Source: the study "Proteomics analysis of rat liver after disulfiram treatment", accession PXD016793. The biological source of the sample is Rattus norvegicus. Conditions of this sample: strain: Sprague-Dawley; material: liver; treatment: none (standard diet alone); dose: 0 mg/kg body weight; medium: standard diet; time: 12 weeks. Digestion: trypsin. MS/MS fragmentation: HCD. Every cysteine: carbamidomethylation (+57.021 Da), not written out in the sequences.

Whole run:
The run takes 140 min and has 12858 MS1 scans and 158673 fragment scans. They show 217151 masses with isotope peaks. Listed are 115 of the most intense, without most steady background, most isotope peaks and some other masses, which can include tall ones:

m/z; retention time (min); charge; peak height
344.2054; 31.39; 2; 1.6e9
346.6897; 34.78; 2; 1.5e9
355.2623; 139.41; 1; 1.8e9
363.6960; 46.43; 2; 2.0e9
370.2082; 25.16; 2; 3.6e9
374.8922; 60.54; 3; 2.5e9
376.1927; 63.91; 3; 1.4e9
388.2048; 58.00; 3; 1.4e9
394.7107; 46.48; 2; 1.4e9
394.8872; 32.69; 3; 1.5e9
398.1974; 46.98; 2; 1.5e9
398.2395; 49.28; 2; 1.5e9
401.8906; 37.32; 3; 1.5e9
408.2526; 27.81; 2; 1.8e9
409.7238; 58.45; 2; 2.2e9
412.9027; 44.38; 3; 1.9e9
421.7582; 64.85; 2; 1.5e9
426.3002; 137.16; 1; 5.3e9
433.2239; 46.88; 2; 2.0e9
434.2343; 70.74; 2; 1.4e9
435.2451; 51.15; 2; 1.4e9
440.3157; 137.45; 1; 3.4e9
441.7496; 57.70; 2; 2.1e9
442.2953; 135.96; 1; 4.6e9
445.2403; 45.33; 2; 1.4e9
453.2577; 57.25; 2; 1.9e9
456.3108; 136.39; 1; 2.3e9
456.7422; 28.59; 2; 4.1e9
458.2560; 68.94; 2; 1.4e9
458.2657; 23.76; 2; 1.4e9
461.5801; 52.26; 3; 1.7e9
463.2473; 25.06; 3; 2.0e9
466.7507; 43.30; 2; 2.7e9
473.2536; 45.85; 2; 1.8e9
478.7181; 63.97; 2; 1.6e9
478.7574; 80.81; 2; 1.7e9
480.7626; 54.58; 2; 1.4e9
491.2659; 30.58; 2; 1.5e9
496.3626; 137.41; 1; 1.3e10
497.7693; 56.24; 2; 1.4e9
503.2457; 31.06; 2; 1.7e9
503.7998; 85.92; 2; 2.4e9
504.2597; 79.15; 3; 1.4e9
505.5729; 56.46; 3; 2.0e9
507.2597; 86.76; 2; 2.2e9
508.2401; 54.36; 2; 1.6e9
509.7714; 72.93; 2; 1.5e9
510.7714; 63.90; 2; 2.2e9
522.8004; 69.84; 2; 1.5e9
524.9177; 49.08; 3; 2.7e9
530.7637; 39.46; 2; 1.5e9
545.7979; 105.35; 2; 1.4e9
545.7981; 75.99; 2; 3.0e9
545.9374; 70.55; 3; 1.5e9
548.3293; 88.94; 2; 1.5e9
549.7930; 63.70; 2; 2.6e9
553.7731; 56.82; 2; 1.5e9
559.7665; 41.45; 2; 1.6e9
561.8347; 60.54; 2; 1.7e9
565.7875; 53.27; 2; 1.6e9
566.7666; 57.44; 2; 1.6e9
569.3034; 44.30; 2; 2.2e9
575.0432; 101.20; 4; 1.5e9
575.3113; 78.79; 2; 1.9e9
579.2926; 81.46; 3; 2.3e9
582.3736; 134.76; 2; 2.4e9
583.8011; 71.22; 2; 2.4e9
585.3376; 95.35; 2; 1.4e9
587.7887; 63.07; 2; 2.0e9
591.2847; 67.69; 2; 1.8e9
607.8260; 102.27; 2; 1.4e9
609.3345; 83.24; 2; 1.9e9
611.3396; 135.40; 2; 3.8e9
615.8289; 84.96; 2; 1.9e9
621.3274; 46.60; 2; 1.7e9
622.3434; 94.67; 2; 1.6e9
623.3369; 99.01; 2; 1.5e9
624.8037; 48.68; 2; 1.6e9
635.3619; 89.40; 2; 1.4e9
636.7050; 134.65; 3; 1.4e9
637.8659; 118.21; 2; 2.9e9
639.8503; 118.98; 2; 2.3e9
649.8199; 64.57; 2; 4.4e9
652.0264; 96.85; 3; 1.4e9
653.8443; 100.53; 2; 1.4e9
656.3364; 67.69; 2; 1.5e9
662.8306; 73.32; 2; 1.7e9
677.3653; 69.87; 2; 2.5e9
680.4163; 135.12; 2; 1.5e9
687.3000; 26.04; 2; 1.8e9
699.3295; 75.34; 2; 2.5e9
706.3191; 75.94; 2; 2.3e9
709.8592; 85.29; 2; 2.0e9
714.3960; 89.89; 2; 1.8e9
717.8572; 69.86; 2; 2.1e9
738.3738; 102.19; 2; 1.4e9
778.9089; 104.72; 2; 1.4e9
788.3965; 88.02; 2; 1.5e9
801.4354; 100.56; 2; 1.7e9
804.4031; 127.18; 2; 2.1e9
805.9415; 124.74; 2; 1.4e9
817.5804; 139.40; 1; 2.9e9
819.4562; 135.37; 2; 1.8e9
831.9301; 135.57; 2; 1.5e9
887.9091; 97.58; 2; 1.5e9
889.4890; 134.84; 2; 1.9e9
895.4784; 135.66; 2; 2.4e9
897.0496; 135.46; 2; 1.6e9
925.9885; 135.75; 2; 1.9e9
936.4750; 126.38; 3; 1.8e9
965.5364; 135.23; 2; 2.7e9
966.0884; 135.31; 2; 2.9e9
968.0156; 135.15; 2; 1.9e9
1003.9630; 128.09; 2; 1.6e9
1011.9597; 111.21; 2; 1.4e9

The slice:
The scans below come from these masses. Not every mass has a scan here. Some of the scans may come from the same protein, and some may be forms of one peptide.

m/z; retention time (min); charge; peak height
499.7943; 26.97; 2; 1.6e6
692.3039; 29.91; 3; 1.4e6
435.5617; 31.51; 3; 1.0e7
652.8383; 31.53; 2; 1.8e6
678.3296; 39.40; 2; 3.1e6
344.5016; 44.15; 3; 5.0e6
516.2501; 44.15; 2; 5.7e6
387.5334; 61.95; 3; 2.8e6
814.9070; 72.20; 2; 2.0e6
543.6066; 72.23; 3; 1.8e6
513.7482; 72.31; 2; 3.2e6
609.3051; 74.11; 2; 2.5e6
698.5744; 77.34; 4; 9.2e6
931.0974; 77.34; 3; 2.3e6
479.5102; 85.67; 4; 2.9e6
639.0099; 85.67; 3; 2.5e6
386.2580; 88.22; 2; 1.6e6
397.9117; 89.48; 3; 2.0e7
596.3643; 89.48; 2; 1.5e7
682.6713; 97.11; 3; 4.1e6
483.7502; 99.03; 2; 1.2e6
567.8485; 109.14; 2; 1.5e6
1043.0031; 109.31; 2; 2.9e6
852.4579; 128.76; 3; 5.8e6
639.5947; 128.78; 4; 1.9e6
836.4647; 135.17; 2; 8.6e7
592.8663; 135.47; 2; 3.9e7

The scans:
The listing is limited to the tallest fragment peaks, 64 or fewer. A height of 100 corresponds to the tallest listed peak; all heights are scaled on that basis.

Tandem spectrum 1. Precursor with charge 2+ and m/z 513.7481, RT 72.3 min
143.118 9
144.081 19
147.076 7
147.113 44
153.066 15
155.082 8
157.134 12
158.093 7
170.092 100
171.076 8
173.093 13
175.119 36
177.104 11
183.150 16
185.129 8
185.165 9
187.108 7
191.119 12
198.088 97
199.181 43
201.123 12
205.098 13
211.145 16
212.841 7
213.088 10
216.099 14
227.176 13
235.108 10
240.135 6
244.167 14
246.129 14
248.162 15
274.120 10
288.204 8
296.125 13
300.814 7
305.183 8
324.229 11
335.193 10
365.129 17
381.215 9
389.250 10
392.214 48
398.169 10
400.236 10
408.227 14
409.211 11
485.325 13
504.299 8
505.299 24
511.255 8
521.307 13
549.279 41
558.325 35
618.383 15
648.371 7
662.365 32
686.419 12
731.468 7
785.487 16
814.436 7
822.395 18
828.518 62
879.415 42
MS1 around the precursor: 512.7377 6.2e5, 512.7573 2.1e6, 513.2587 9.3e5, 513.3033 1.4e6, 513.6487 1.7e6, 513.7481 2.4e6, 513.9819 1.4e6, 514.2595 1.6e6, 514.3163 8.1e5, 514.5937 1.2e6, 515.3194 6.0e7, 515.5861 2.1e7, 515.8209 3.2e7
Explained peaks: 175.119 y1 | 288.204 y2 | 389.250 y3 | 549.279 y4 | 662.365 y5 | 822.395 y6 | 879.415 y7 | 205.098 b2 | 365.129 b3 | 158.093 y1-NH3 | 177.104 a2
Shortlist:
1. FGCICTLR	firm
From: Parp9 protein (Parp9, A1A5Q1)

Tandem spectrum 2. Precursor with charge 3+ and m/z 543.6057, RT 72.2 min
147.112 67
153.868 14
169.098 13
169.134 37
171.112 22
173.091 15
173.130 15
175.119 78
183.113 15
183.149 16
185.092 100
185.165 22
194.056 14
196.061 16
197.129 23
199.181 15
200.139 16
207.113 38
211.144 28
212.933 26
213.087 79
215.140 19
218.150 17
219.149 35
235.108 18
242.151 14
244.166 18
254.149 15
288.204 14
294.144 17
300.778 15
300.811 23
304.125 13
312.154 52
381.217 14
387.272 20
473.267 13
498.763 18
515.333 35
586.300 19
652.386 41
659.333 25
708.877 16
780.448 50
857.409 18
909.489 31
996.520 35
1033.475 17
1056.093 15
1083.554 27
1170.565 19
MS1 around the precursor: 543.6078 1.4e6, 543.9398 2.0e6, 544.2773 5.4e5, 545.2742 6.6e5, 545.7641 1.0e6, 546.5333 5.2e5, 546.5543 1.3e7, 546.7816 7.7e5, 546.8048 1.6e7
Explained peaks: 175.119 y1 | 288.204 y2 | 387.272 y3 | 515.333 y4 | 652.386 y5 | 780.448 y7 | 909.489 y8 | 996.520 y9 | 498.763 y9²⁺ | 1083.554 y10 | 1170.565 y11 | 659.333 y12²⁺ | 708.877 y13²⁺ | 213.087 b2 | 312.154 b3 | 294.144 b3-H2O | 185.092 a2 | 169.134 internal PV-CO | 197.129 internal PV | 207.113 internal FS-CO | 235.108 internal FS
Shortlist:
1. DPVFSSSEGAHQVLR	firm
From: Vitamin K-dependent protein C (Proc, P31394)

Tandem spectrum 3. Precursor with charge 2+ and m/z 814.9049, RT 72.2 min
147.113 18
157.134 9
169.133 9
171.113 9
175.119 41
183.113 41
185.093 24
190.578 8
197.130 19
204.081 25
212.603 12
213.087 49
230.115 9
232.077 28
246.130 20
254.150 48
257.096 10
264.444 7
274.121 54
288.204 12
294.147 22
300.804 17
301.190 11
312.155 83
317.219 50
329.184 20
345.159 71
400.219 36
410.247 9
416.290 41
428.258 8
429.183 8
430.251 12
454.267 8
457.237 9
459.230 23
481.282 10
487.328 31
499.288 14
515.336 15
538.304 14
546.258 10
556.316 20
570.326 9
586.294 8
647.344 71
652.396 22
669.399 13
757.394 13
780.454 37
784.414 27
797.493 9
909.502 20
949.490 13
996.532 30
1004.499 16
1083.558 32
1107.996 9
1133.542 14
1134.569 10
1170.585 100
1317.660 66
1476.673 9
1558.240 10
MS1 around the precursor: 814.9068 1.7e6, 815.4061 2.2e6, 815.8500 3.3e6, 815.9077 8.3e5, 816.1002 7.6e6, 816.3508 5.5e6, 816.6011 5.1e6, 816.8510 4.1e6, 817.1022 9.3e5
The same neutral mass as scan 2, at another charge and at about the same time. Recurring here: that scan's y2, y4, y5, y7, y8, y9, y10 and y11.
Explained peaks: 175.119 y1 | 288.204 y2 | 515.336 y4 | 652.396 y5 | 780.454 y7 | 909.502 y8 | 996.532 y9 | 1083.558 y10 | 1170.585 y11 | 1317.660 y12 | 757.394 y14²⁺ | 213.087 b2 | 312.155 b3 | 459.230 b4 | 546.258 b5 | 294.147 b3-H2O | 185.093 a2
Shortlist:
1. DPVFSSSEGAHQVLR	firm
From: Vitamin K-dependent protein C (Proc, P31394)

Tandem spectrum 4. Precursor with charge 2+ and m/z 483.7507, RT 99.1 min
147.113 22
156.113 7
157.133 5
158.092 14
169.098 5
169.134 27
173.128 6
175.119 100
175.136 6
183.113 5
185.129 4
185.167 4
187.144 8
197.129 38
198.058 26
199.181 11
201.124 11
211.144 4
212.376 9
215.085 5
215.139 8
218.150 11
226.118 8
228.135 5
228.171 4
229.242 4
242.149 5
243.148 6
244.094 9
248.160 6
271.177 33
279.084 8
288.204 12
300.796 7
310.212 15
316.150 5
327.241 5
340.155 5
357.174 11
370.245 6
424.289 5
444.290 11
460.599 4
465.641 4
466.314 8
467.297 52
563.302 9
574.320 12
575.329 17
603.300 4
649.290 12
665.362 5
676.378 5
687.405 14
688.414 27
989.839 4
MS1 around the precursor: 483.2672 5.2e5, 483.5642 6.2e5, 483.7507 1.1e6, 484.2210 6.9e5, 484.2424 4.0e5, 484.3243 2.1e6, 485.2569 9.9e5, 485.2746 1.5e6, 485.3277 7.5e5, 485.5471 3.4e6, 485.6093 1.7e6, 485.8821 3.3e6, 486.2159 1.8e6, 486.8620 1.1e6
Explained peaks: 175.119 y1 | 444.290 y4 | 575.329 y5 | 688.414 y6 | 279.084 b2 | 158.092 y1-NH3 | 370.245 y3-NH3 | 215.085 b2-CH4SO
Shortlist:
1. M(ox)MLMGLVR	tentative
2. MM(ox)LMGLVR	tentative
The doubt is over which residue is modified.
From: Peroxiredoxin-like 2A (Prxl2a, Q6AXX6)

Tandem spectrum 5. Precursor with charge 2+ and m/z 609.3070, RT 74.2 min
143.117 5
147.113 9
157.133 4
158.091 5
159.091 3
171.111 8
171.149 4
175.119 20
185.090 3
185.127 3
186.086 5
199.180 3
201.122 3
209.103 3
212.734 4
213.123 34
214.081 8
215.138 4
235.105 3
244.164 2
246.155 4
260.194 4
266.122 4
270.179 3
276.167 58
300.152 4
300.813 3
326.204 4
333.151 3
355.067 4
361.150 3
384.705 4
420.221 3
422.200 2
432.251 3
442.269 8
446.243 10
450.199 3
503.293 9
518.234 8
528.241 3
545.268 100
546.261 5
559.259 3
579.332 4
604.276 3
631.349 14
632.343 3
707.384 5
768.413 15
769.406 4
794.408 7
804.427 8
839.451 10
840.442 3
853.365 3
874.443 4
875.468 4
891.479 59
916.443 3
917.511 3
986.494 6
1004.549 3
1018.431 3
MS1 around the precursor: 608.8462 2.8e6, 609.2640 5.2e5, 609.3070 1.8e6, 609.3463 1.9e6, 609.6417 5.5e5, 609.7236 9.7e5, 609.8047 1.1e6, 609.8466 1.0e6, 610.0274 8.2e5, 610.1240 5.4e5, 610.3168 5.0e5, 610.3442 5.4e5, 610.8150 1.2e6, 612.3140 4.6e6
Explained peaks: 175.119 y1 | 246.155 y2 | 432.251 y4 | 503.293 y5 | 631.349 y6 | 768.413 y7 | 384.705 y7²⁺ | 839.451 y8 | 420.221 y8²⁺ | 450.199 b5 | 158.091 y1-NH3 | 214.081 b3-H2O | 361.150 b4-H2O | 422.200 a5
Shortlist:
1. GSSFAHQASVAR	firm
From: Tripeptidyl-peptidase 1 (Tpp1, Q9EQV6)

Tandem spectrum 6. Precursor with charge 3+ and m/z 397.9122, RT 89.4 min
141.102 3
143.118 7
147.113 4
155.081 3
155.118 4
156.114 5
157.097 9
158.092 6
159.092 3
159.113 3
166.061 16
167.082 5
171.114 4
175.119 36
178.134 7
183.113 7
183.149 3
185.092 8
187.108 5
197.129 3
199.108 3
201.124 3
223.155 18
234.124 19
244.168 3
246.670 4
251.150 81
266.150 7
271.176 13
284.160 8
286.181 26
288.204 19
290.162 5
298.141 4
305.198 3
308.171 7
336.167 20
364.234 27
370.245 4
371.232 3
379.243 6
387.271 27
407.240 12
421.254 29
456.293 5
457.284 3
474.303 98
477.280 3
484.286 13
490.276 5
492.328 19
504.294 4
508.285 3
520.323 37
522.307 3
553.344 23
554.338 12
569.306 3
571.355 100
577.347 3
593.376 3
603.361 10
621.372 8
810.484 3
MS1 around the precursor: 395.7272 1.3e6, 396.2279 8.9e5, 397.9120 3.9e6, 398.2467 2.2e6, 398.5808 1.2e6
Explained peaks: 175.119 y1 | 288.204 y2 | 387.271 y3 | 474.303 y4 | 571.355 y5 | 286.181 y5²⁺ | 251.150 b2 | 364.234 b3 | 421.254 b4 | 520.323 b5 | 621.372 b6 | 158.092 y1-NH3 | 271.176 y2-NH3 | 370.245 y3-NH3 | 456.293 y4-H2O | 553.344 y5-H2O | 810.484 y8-H2O | 603.361 b6-H2O | 223.155 a2 | 492.328 a5 | 593.376 a6 | 143.118 internal LG-CO | 157.097 internal GV | 159.113 internal SV-CO | 167.082 internal PS-H2O | 171.114 internal LG | 183.113 internal VT-H2O | 185.092 internal PS | 187.108 internal SV | 199.108 internal TP | 201.124 internal VT | 266.150 internal PSV-H2O | 284.160 internal PSV | 308.171 internal HLG | 407.240 internal HLGV
Shortlist:
1. LHLGVTPSVLR	firm
From: Tripeptidyl-peptidase 1 (Tpp1, Q9EQV6)

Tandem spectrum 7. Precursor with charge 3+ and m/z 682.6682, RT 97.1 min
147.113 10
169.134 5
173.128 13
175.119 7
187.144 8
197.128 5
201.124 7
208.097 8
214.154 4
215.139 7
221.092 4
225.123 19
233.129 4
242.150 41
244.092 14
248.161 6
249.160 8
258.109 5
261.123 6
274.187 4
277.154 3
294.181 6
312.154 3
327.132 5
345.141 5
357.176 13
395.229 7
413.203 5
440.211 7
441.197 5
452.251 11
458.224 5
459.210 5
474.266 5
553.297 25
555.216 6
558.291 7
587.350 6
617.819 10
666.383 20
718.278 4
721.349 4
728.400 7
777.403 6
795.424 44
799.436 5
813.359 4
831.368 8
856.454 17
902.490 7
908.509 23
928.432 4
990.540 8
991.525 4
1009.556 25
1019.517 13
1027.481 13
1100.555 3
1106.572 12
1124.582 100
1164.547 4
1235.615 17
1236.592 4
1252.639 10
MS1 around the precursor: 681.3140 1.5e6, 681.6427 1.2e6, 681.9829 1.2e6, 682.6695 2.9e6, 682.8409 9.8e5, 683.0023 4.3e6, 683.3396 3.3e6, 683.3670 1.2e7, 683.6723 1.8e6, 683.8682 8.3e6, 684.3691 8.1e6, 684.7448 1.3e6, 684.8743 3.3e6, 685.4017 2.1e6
Explained peaks: 147.113 y1 | 248.161 y2 | 395.229 y3 | 558.291 y4 | 728.400 y6 | 799.436 y7 | 856.454 y8 | 1019.517 y9 | 277.154 b2 | 831.368 b7 | 1027.481 b9 | 813.359 b7-H2O | 249.160 a2
Shortlist:
1. LYSTHNDPVYGAGIYFTK	firm
From: Parp9 protein (Parp9, A1A5Q1)
Apparently also in the isolation window: IQDTIEITGTFK, 2+, precursor 683.37. Ions: 242.150 b2 | 294.181 y2 | 357.176 b3 | 452.251 y4 | 458.224 b4 | 553.297 y5 | 666.383 y6 | 795.424 y7 | 908.509 y8 | 1009.556 y9 | 1124.582 y10 | 1252.639 y11

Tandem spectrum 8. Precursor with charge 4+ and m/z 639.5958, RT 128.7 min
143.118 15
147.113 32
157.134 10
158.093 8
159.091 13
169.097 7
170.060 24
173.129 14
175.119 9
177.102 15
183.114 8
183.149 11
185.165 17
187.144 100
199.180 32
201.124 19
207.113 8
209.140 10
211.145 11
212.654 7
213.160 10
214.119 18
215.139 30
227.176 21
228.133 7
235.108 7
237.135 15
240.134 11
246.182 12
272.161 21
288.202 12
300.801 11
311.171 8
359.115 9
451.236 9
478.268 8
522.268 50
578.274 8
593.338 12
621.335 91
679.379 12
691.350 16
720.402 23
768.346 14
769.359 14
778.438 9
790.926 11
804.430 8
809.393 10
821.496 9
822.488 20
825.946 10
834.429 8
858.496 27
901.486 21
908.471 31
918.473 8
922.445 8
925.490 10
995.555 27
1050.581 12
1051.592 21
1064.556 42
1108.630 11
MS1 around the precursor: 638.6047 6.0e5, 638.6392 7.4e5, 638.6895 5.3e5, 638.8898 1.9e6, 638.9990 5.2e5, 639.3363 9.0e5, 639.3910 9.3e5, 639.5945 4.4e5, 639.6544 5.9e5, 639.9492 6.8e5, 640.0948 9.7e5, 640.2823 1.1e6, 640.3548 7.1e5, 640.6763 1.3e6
Explained peaks: 147.113 y1 | 246.182 y2 | 858.496 y10 | 995.555 y11 | 1108.630 y12 | 825.946 y17²⁺ | 918.473 y19²⁺ | 237.135 b2 | 451.236 b4 | 522.268 b5 | 621.335 b6 | 311.171 b6²⁺ | 720.402 b7 | 215.139 y4-NH3²⁺ | 209.140 a2 | 593.338 a6 | 228.133 internal GGL
Shortlist:
1. HVVDAVVNAANEDLLHGGGLAGSLVK	good
From: Parp9 protein (Parp9, A1A5Q1)

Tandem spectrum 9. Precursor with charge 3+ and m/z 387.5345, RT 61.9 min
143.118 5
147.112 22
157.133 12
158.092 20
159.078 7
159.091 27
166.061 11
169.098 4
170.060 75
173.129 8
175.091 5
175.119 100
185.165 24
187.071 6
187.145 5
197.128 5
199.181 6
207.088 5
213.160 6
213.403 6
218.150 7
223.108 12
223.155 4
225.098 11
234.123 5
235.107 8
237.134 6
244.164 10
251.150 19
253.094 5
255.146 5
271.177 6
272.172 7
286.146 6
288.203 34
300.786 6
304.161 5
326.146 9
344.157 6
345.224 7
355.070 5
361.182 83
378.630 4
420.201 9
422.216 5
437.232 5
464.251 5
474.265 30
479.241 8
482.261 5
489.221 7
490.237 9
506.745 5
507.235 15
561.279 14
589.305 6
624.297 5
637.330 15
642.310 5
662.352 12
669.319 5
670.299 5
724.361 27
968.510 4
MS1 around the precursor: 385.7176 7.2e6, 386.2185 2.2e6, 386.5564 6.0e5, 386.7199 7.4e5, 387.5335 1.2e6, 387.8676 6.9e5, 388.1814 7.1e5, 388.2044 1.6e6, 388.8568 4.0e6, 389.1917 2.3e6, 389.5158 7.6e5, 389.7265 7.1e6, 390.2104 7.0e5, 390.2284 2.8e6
Explained peaks: 175.119 y1 | 304.161 y2 | 361.182 y3 | 474.265 y4 | 637.330 y5 | 724.361 y6 | 437.232 b3 | 158.092 y1-NH3 | 286.146 y2-H2O | 344.157 y3-NH3 | 479.241 y8-NH3²⁺ | 669.319 b5-H2O | 272.172 a2 | 159.078 internal GE-CO | 187.071 internal GE | 207.088 internal HS-H2O | 223.155 internal IH-CO | 225.098 internal HS | 251.150 internal IH | 159.091 imm W
Shortlist:
1. WIHSYIGER	firm
From: Vitamin K-dependent protein C (Proc, P31394)

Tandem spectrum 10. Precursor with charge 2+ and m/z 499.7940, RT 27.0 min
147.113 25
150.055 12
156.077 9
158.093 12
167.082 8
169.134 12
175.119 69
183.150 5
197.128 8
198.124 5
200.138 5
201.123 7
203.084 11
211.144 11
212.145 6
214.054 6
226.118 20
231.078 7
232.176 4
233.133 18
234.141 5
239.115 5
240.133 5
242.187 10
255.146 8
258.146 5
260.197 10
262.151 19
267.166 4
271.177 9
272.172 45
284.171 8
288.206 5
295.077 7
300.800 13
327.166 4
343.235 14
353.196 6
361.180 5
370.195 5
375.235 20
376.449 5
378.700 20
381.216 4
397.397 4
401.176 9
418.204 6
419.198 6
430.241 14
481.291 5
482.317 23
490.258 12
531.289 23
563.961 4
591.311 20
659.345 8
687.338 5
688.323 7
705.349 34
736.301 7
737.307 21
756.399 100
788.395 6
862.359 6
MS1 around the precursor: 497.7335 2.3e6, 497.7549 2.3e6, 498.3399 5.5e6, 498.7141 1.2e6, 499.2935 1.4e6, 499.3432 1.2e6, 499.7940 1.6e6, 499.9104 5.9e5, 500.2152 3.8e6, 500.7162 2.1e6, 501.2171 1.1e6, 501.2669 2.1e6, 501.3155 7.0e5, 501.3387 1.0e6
Explained peaks: 175.119 y1 | 262.151 y2 | 430.241 y4 | 531.289 y5 | 659.345 y6 | 756.399 y7 | 378.700 y7²⁺ | 242.187 b2 | 158.093 y1-NH3 | 327.166 internal PQT
Shortlist:
1. IKPQTPASR selected as M+1	firm
From: Peroxiredoxin-like 2A (Prxl2a, Q6AXX6)

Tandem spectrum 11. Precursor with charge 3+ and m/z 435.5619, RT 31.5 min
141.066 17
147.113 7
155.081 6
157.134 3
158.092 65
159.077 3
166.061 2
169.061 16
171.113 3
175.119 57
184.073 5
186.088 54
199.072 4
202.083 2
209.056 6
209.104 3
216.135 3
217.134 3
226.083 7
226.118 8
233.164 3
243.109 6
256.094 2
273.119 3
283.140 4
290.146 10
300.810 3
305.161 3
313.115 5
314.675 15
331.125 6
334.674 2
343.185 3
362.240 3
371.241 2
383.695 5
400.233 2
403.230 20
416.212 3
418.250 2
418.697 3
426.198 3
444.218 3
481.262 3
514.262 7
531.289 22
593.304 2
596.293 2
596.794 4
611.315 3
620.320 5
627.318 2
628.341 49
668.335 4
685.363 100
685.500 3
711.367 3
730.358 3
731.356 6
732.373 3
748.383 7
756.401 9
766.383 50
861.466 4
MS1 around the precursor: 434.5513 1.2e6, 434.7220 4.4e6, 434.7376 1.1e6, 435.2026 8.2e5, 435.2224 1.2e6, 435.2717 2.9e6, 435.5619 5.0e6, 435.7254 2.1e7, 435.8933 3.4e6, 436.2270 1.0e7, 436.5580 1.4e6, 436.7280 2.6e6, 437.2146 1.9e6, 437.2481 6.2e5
Explained peaks: 147.113 y1 | 362.240 y3 | 620.320 y5 | 748.383 y6 | 861.466 y7 | 596.293 y11²⁺ | 171.113 b2 | 731.356 y6-NH3 | 426.198 b5-H2O | 184.073 internal GGS-H2O | 202.083 internal GGS | 331.125 internal GGSE
Shortlist:
1. IGGSEIQEESKK	firm
From: Parp9 protein (Parp9, A1A5Q1)

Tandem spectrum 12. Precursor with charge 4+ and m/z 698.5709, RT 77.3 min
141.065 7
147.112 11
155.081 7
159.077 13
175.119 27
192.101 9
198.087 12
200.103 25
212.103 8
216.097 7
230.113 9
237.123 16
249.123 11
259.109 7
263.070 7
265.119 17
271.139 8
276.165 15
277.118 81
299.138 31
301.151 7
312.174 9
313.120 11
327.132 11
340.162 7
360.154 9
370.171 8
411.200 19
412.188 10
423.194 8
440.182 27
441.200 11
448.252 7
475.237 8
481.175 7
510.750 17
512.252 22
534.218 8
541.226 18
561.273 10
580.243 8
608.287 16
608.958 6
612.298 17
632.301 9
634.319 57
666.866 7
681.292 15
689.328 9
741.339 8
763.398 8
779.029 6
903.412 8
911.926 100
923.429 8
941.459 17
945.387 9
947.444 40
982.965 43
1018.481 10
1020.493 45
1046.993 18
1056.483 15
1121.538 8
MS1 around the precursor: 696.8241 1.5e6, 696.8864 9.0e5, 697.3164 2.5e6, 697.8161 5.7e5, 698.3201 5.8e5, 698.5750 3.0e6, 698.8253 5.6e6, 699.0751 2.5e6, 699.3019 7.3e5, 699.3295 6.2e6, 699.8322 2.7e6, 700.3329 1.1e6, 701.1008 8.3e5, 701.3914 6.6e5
Explained peaks: 175.119 y1 | 312.174 y2 | 475.237 y3 | 612.298 y4 | 741.339 y5 | 941.459 y7 | 1056.483 y8 | 911.926 y15²⁺ | 608.287 y15³⁺ | 947.444 y16²⁺ | 982.965 y17²⁺ | 1018.481 y18²⁺ | 1046.993 y19²⁺ | 277.118 b2 | 440.182 b3 | 541.226 b4 | 903.412 y15-NH3²⁺ | 259.109 b2-H2O | 580.243 b5-H2O | 681.292 b6-H2O | 249.123 a2 | 412.188 a3 | 141.065 internal TG-H2O | 159.077 internal TG | 198.087 internal GTG-H2O | 200.103 internal GAA | 212.103 internal TGA-H2O | 216.097 internal GTG | 230.113 internal TGA | 237.123 internal YT-CO | 265.119 internal YT | 271.139 internal GAAA | 299.138 internal YY-CO | 301.151 internal TGAA | 327.132 internal YY
Shortlist:
1. (ac)-AYYTGTGAAAPTERPADDSLEHYHR	firm
From: Parp9 protein (Parp9, A1A5Q1)

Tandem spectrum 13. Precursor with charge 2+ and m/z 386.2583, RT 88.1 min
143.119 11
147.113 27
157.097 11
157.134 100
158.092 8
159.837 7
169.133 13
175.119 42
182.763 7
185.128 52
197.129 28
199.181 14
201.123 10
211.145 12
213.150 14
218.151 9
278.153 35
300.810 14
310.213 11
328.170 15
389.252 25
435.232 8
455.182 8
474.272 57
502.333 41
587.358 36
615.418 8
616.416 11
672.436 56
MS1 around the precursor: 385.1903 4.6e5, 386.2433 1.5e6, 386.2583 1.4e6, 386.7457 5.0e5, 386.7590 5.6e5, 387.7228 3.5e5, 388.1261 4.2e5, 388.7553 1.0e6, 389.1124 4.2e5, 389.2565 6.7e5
Explained peaks: 175.119 y1 | 389.252 y3 | 502.333 y4 | 615.418 y5 | 672.436 y6 | 157.097 b2 | 158.092 y1-NH3
Shortlist:
1. VGILTLR	good
From: THO complex subunit 5 homolog (Thoc5, Q68FX7)

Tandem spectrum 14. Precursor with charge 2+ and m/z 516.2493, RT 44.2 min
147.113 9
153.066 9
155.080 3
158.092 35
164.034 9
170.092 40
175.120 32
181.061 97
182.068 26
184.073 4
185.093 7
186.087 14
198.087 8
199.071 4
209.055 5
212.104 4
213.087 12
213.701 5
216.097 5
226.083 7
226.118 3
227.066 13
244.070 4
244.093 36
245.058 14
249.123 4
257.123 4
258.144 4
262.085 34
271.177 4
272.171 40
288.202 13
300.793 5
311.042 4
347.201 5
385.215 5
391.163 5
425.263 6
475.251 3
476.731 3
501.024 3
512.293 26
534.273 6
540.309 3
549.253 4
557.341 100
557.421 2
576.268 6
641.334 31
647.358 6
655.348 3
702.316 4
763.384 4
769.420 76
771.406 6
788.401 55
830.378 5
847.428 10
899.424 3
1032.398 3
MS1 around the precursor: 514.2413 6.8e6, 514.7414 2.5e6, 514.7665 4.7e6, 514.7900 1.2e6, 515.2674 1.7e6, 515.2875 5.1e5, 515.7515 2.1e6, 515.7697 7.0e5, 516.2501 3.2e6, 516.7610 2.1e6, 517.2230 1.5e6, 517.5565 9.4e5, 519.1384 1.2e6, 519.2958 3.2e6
Explained peaks: 175.120 y1 | 288.202 y2 | 425.263 y3 | 512.293 y4 | 641.334 y5 | 788.401 y6 | 244.093 b2 | 391.163 b3 | 158.092 y1-NH3 | 271.177 y2-NH3 | 899.424 y7-NH3 | 226.083 b2-H2O | 227.066 b2-NH3 | 216.097 a2
Shortlist:
1. DQFESHLR	firm
From: Acid ceramidase (Asah1, Q6P7S1)

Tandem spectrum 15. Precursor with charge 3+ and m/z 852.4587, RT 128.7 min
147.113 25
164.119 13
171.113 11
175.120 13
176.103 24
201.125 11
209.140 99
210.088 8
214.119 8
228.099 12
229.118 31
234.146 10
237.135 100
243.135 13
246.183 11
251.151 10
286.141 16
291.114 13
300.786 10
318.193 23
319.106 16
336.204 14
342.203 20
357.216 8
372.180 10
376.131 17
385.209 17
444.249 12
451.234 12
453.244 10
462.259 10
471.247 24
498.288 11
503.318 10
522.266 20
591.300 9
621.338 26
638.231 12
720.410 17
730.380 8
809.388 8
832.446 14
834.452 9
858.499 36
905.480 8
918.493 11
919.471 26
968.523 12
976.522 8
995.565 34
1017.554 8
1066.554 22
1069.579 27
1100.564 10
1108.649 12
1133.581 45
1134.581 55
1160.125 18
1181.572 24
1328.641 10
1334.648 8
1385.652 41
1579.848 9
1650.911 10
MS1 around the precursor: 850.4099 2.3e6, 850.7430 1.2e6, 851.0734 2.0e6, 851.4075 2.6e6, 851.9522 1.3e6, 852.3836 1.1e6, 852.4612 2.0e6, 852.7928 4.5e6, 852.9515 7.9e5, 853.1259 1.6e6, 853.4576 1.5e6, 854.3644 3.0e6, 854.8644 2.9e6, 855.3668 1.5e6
The same neutral mass as scan 8, in a different charge state and at about the same time. Recurring here: that scan's b6, b7, y1, y2, y10, y11, y12 and y19²⁺.
Explained peaks: 147.113 y1 | 246.183 y2 | 503.318 y5 | 858.499 y10 | 995.565 y11 | 498.288 y11²⁺ | 1108.649 y12 | 1579.848 y16 | 1650.911 y17 | 918.493 y19²⁺ | 1017.554 y21²⁺ | 1160.125 y24²⁺ | 237.135 b2 | 336.204 b3 | 451.234 b4 | 522.266 b5 | 621.338 b6 | 720.410 b7 | 834.452 b8 | 905.480 b9 | 453.244 b9²⁺ | 976.522 b10 | 1334.648 b13 | 318.193 b3-H2O | 209.140 a2 | 171.113 internal AV | 201.125 internal SL | 214.119 internal VN | 229.118 internal DL | 251.151 internal LH | 286.141 internal VDA | 342.203 internal DLL | 357.216 internal GSLV | 385.209 internal VVDA | 471.247 internal EDLL
Shortlist:
1. HVVDAVVNAANEDLLHGGGLAGSLVK	firm
From: Parp9 protein (Parp9, A1A5Q1)

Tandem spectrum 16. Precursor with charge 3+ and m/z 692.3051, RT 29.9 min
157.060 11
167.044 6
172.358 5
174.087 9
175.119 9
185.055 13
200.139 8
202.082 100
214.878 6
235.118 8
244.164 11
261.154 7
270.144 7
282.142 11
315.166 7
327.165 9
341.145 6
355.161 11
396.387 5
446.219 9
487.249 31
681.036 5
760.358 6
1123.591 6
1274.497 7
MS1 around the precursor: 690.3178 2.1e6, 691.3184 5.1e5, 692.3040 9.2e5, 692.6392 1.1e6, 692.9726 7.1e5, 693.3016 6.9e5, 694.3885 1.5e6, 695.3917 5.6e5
Explained peaks: -
Shortlist: no confident match

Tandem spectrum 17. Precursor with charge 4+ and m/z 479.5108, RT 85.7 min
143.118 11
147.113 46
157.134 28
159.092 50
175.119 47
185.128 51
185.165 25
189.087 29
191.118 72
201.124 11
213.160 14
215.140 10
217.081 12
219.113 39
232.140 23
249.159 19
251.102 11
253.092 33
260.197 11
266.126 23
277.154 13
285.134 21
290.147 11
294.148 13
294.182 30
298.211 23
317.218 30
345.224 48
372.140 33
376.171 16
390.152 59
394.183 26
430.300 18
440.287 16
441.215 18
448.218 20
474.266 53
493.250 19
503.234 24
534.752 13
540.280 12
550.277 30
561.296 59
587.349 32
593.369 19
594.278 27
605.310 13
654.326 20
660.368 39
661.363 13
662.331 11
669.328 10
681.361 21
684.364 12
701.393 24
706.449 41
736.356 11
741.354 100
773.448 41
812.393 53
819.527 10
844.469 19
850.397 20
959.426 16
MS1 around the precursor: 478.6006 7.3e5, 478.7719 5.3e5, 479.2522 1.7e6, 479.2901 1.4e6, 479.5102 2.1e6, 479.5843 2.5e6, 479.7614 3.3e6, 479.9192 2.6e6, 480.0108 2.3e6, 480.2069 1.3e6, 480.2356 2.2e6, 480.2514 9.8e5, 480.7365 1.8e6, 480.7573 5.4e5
Explained peaks: 147.113 y1 | 260.197 y2 | 317.218 y3 | 430.300 y4 | 593.369 y5 | 706.449 y6 | 819.527 y7 | 253.092 b2 | 390.152 b3 | 503.234 b4 | 959.426 b8 | 372.140 b3-H2O
Shortlist:
1. DHHIVENNHILYLGIK	firm
From: Parp9 protein (Parp9, A1A5Q1)
Apparently also in the isolation window: IALVITDGR, 2+, precursor 479.29. Ions: 175.119 y1 | 185.128 b2 | 232.140 y2 | 298.211 b3 | 561.296 y5 | 660.368 y6 | 773.448 y7

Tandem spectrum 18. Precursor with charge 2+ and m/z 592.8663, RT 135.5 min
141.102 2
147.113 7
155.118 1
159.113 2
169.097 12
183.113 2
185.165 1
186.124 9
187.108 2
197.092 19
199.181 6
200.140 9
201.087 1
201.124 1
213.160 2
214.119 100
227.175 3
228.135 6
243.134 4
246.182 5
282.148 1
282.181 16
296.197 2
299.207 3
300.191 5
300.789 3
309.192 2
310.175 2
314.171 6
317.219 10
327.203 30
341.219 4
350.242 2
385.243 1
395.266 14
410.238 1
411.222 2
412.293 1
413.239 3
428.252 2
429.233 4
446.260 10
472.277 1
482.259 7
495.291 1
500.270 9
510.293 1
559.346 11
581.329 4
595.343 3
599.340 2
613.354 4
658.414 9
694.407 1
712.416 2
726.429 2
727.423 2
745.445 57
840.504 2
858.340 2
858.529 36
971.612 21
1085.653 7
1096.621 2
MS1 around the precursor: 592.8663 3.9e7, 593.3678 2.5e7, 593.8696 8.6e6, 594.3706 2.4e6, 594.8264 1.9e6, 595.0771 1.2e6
Explained peaks: 147.113 y1 | 246.182 y2 | 317.219 y3 | 446.260 y4 | 559.346 y5 | 658.414 y6 | 745.445 y7 | 858.529 y8 | 971.612 y9 | 1085.653 y10 | 214.119 b2 | 327.203 b3 | 300.191 y3-NH3 | 428.252 y4-H2O | 429.233 y4-NH3 | 197.092 b2-NH3 | 309.192 b3-H2O | 310.175 b3-NH3 | 510.293 b5-NH3 | 186.124 a2 | 299.207 a3 | 159.113 internal SV-CO | 169.097 internal SV-H2O | 183.113 internal LS-H2O | 185.165 internal VL-CO | 187.108 internal SV | 199.181 internal LL-CO | 200.140 internal NL-CO | 201.087 internal EA | 201.124 internal LS | 213.160 internal VL | 227.175 internal LL | 228.135 internal NL | 243.134 internal LE | 314.171 internal LEA | 341.219 internal NLL | 413.239 internal VLEA
Shortlist:
1. VNLLSVLEAVK	firm
From: Peroxiredoxin-like 2A (Prxl2a, Q6AXX6)

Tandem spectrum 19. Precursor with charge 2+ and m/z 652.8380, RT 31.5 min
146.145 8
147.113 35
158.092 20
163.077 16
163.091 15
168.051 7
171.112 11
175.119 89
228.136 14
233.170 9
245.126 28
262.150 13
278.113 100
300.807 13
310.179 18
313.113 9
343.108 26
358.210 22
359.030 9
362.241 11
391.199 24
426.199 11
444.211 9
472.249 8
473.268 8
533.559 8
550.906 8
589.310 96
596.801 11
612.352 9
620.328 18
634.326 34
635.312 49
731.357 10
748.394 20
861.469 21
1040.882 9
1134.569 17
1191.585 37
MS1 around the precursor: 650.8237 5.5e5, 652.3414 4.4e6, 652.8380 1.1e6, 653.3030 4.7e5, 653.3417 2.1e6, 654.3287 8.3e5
The same neutral mass as scan 11, in a different charge state and at about the same time. Recurring here: scan 11's b2, y1, y3, y5, y6 and y7.
Explained peaks: 147.113 y1 | 362.241 y3 | 620.328 y5 | 748.394 y6 | 861.469 y7 | 1134.569 y10 | 1191.585 y11 | 171.112 b2 | 228.136 b3 | 444.211 b5 | 473.268 y4-H2O | 731.357 y6-NH3 | 426.199 b5-H2O
Shortlist:
1. IGGSEIQEESKK	firm
From: Parp9 protein (Parp9, A1A5Q1)

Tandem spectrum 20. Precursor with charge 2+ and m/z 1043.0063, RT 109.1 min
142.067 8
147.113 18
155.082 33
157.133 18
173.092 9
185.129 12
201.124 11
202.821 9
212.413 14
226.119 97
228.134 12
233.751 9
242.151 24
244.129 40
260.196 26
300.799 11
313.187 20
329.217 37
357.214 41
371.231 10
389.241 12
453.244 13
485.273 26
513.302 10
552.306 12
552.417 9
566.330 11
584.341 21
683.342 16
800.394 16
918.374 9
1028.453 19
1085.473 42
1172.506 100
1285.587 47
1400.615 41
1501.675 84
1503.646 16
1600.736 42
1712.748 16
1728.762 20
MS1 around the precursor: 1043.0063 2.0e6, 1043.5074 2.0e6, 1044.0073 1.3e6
Explained peaks: 147.113 y1 | 260.196 y2 | 389.241 y3 | 552.306 y4 | 683.342 y5 | 1028.453 y9 | 1085.473 y10 | 1172.506 y11 | 1285.587 y12 | 1400.615 y13 | 1501.675 y14 | 1600.736 y15 | 173.092 b2 | 244.129 b3 | 357.214 b4 | 485.273 b5 | 584.341 b6 | 371.231 y3-H2O | 155.082 b2-H2O | 226.119 b3-H2O | 566.330 b6-H2O | 329.217 a4 | 157.133 internal AI-CO | 185.129 internal AI | 201.124 internal VT | 228.134 internal QV | 242.151 internal IQ | 313.187 internal AIQ
Shortlist:
1. ATAIQVTDISGGCGAMYEIK	firm
From: BolA family member 3 (Bola3, A0ABK0LLV6)

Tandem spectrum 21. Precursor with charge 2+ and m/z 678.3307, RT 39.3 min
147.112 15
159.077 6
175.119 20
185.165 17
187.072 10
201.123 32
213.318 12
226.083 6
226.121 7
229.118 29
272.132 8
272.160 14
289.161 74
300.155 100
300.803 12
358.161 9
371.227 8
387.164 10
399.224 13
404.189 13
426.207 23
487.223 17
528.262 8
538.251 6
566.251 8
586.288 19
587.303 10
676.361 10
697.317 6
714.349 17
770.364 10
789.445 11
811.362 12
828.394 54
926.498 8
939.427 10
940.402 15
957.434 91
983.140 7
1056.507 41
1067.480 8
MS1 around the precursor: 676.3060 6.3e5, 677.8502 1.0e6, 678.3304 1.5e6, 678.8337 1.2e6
Explained peaks: 147.112 y1 | 957.434 y8 | 1056.507 y9 | 187.072 b2 | 300.155 b3 | 399.224 b4 | 939.427 y8-H2O | 940.402 y8-NH3 | 159.077 a2 | 272.160 a3 | 371.227 a4
Shortlist:
1. EGLVTM(ox)AEFSQK	tentative
From: Mitochondrial dynamics protein MID49 (Mief2, D3ZS35), if the peptide is right

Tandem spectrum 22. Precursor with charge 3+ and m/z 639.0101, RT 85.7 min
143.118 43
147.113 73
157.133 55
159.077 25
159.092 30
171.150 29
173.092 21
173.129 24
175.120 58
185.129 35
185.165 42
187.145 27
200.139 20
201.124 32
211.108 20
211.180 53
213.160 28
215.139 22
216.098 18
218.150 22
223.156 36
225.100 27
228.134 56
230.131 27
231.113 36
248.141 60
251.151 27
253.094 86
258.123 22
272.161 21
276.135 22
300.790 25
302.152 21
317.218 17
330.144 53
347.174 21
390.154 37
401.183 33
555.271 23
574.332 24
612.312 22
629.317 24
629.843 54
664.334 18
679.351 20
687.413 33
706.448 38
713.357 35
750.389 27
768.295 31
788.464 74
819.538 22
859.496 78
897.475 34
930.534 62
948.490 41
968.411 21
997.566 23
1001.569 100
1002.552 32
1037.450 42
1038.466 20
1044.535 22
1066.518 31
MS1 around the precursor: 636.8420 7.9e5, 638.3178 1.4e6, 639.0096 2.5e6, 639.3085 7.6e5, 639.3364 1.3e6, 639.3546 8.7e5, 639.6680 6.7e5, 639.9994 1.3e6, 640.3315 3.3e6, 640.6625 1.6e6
The same neutral mass as scan 17, in a different charge state and at about the same time. Recurring here: that scan's b2, b3, y1, y3, y6 and y7.
Explained peaks: 147.113 y1 | 317.218 y3 | 706.448 y6 | 819.538 y7 | 253.094 b2 | 390.154 b3 | 225.100 a2
Shortlist:
1. DHHIVENNHILYLGIK	good
From: Parp9 protein (Parp9, A1A5Q1)

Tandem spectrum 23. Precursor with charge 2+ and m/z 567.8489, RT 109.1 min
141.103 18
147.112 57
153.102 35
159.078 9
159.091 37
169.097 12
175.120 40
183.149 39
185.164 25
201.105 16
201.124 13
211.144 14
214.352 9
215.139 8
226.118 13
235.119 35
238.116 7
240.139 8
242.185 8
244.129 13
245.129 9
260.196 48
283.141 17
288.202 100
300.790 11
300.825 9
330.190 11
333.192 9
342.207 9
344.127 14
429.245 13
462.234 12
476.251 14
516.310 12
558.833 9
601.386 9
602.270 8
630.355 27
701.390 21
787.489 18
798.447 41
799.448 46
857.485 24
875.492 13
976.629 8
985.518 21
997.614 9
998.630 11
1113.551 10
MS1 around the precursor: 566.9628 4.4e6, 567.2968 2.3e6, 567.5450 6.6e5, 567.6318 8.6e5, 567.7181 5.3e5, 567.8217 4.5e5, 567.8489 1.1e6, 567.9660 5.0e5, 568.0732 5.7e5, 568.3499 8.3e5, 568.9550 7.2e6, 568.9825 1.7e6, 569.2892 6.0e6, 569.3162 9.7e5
Explained peaks: 147.112 y1 | 260.196 y2 | 601.386 y5 | 787.489 y7 | 997.614 y9 | 235.119 b2 | 875.492 b8 | 242.185 y2-H2O | 330.190 b3-H2O | 857.485 b8-H2O | 429.245 b8-H2O²⁺ | 558.833 precursor-H2O²⁺
Shortlist:
1. HPLSVLLDLK	firm
From: THO complex subunit 5 homolog (Thoc5, Q68FX7)

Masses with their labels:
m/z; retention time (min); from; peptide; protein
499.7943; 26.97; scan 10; IKPQTPASR selected as M+1; Prxl2a
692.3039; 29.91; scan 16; no label; -
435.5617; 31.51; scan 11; IGGSEIQEESKK; Parp9
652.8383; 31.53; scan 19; IGGSEIQEESKK; Parp9
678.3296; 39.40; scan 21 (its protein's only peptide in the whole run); EGLVTM(ox)AEFSQK (only a guess); Mief2, if the peptide is right (rests on one peptide)
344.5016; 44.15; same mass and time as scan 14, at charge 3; DQFESHLR; Asah1
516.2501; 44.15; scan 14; DQFESHLR; Asah1
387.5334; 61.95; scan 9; WIHSYIGER; Proc
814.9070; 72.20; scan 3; DPVFSSSEGAHQVLR; Proc
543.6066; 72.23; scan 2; DPVFSSSEGAHQVLR; Proc
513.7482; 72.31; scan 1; FGCICTLR; Parp9
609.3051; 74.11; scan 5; GSSFAHQASVAR; Tpp1
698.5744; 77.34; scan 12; (ac)-AYYTGTGAAAPTERPADDSLEHYHR; Parp9
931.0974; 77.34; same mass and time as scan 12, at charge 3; (ac)-AYYTGTGAAAPTERPADDSLEHYHR; Parp9
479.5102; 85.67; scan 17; DHHIVENNHILYLGIK; Parp9
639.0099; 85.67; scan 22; DHHIVENNHILYLGIK; Parp9
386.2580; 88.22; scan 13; VGILTLR; Thoc5
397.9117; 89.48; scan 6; LHLGVTPSVLR; Tpp1
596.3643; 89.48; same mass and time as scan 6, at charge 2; LHLGVTPSVLR; Tpp1
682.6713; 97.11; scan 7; LYSTHNDPVYGAGIYFTK; Parp9
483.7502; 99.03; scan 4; M(ox)MLMGLVR (site uncertain); Prxl2a
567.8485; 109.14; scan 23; HPLSVLLDLK; Thoc5
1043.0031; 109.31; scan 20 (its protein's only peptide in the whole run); ATAIQVTDISGGCGAMYEIK; Bola3 (rests on one peptide)
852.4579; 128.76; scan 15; HVVDAVVNAANEDLLHGGGLAGSLVK; Parp9
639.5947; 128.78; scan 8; HVVDAVVNAANEDLLHGGGLAGSLVK; Parp9
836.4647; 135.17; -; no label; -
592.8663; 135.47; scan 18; VNLLSVLEAVK; Prxl2a

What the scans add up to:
- Scans 1, 7, 8, 11, 12, 15, 17, 19 and 22: 6 peptides of Parp9 protein (Parp9, A1A5Q1). These scans cover residues 2-26, 54-61, 96-133, 514-529 and 694-711 of its 830 residues.
- Scans 2, 3 and 9: 2 peptides of Vitamin K-dependent protein C (Proc, P31394). These scans cover residues 24-38 and 444-452 of its 461 residues.
- Scans 4, 10 and 18: 3 peptides of Peroxiredoxin-like 2A (Prxl2a, Q6AXX6). These scans cover residues 148-155, 207-217 and 219-227 of its 229 residues.
- Scans 5 and 6: 2 peptides of Tripeptidyl-peptidase 1 (Tpp1, Q9EQV6). These scans cover residues 196-206 and 248-259 of its 563 residues.
- Scans 13 and 23: 2 peptides of THO complex subunit 5 homolog (Thoc5, Q68FX7). These scans cover residues 343-352 and 424-430 of its 682 residues.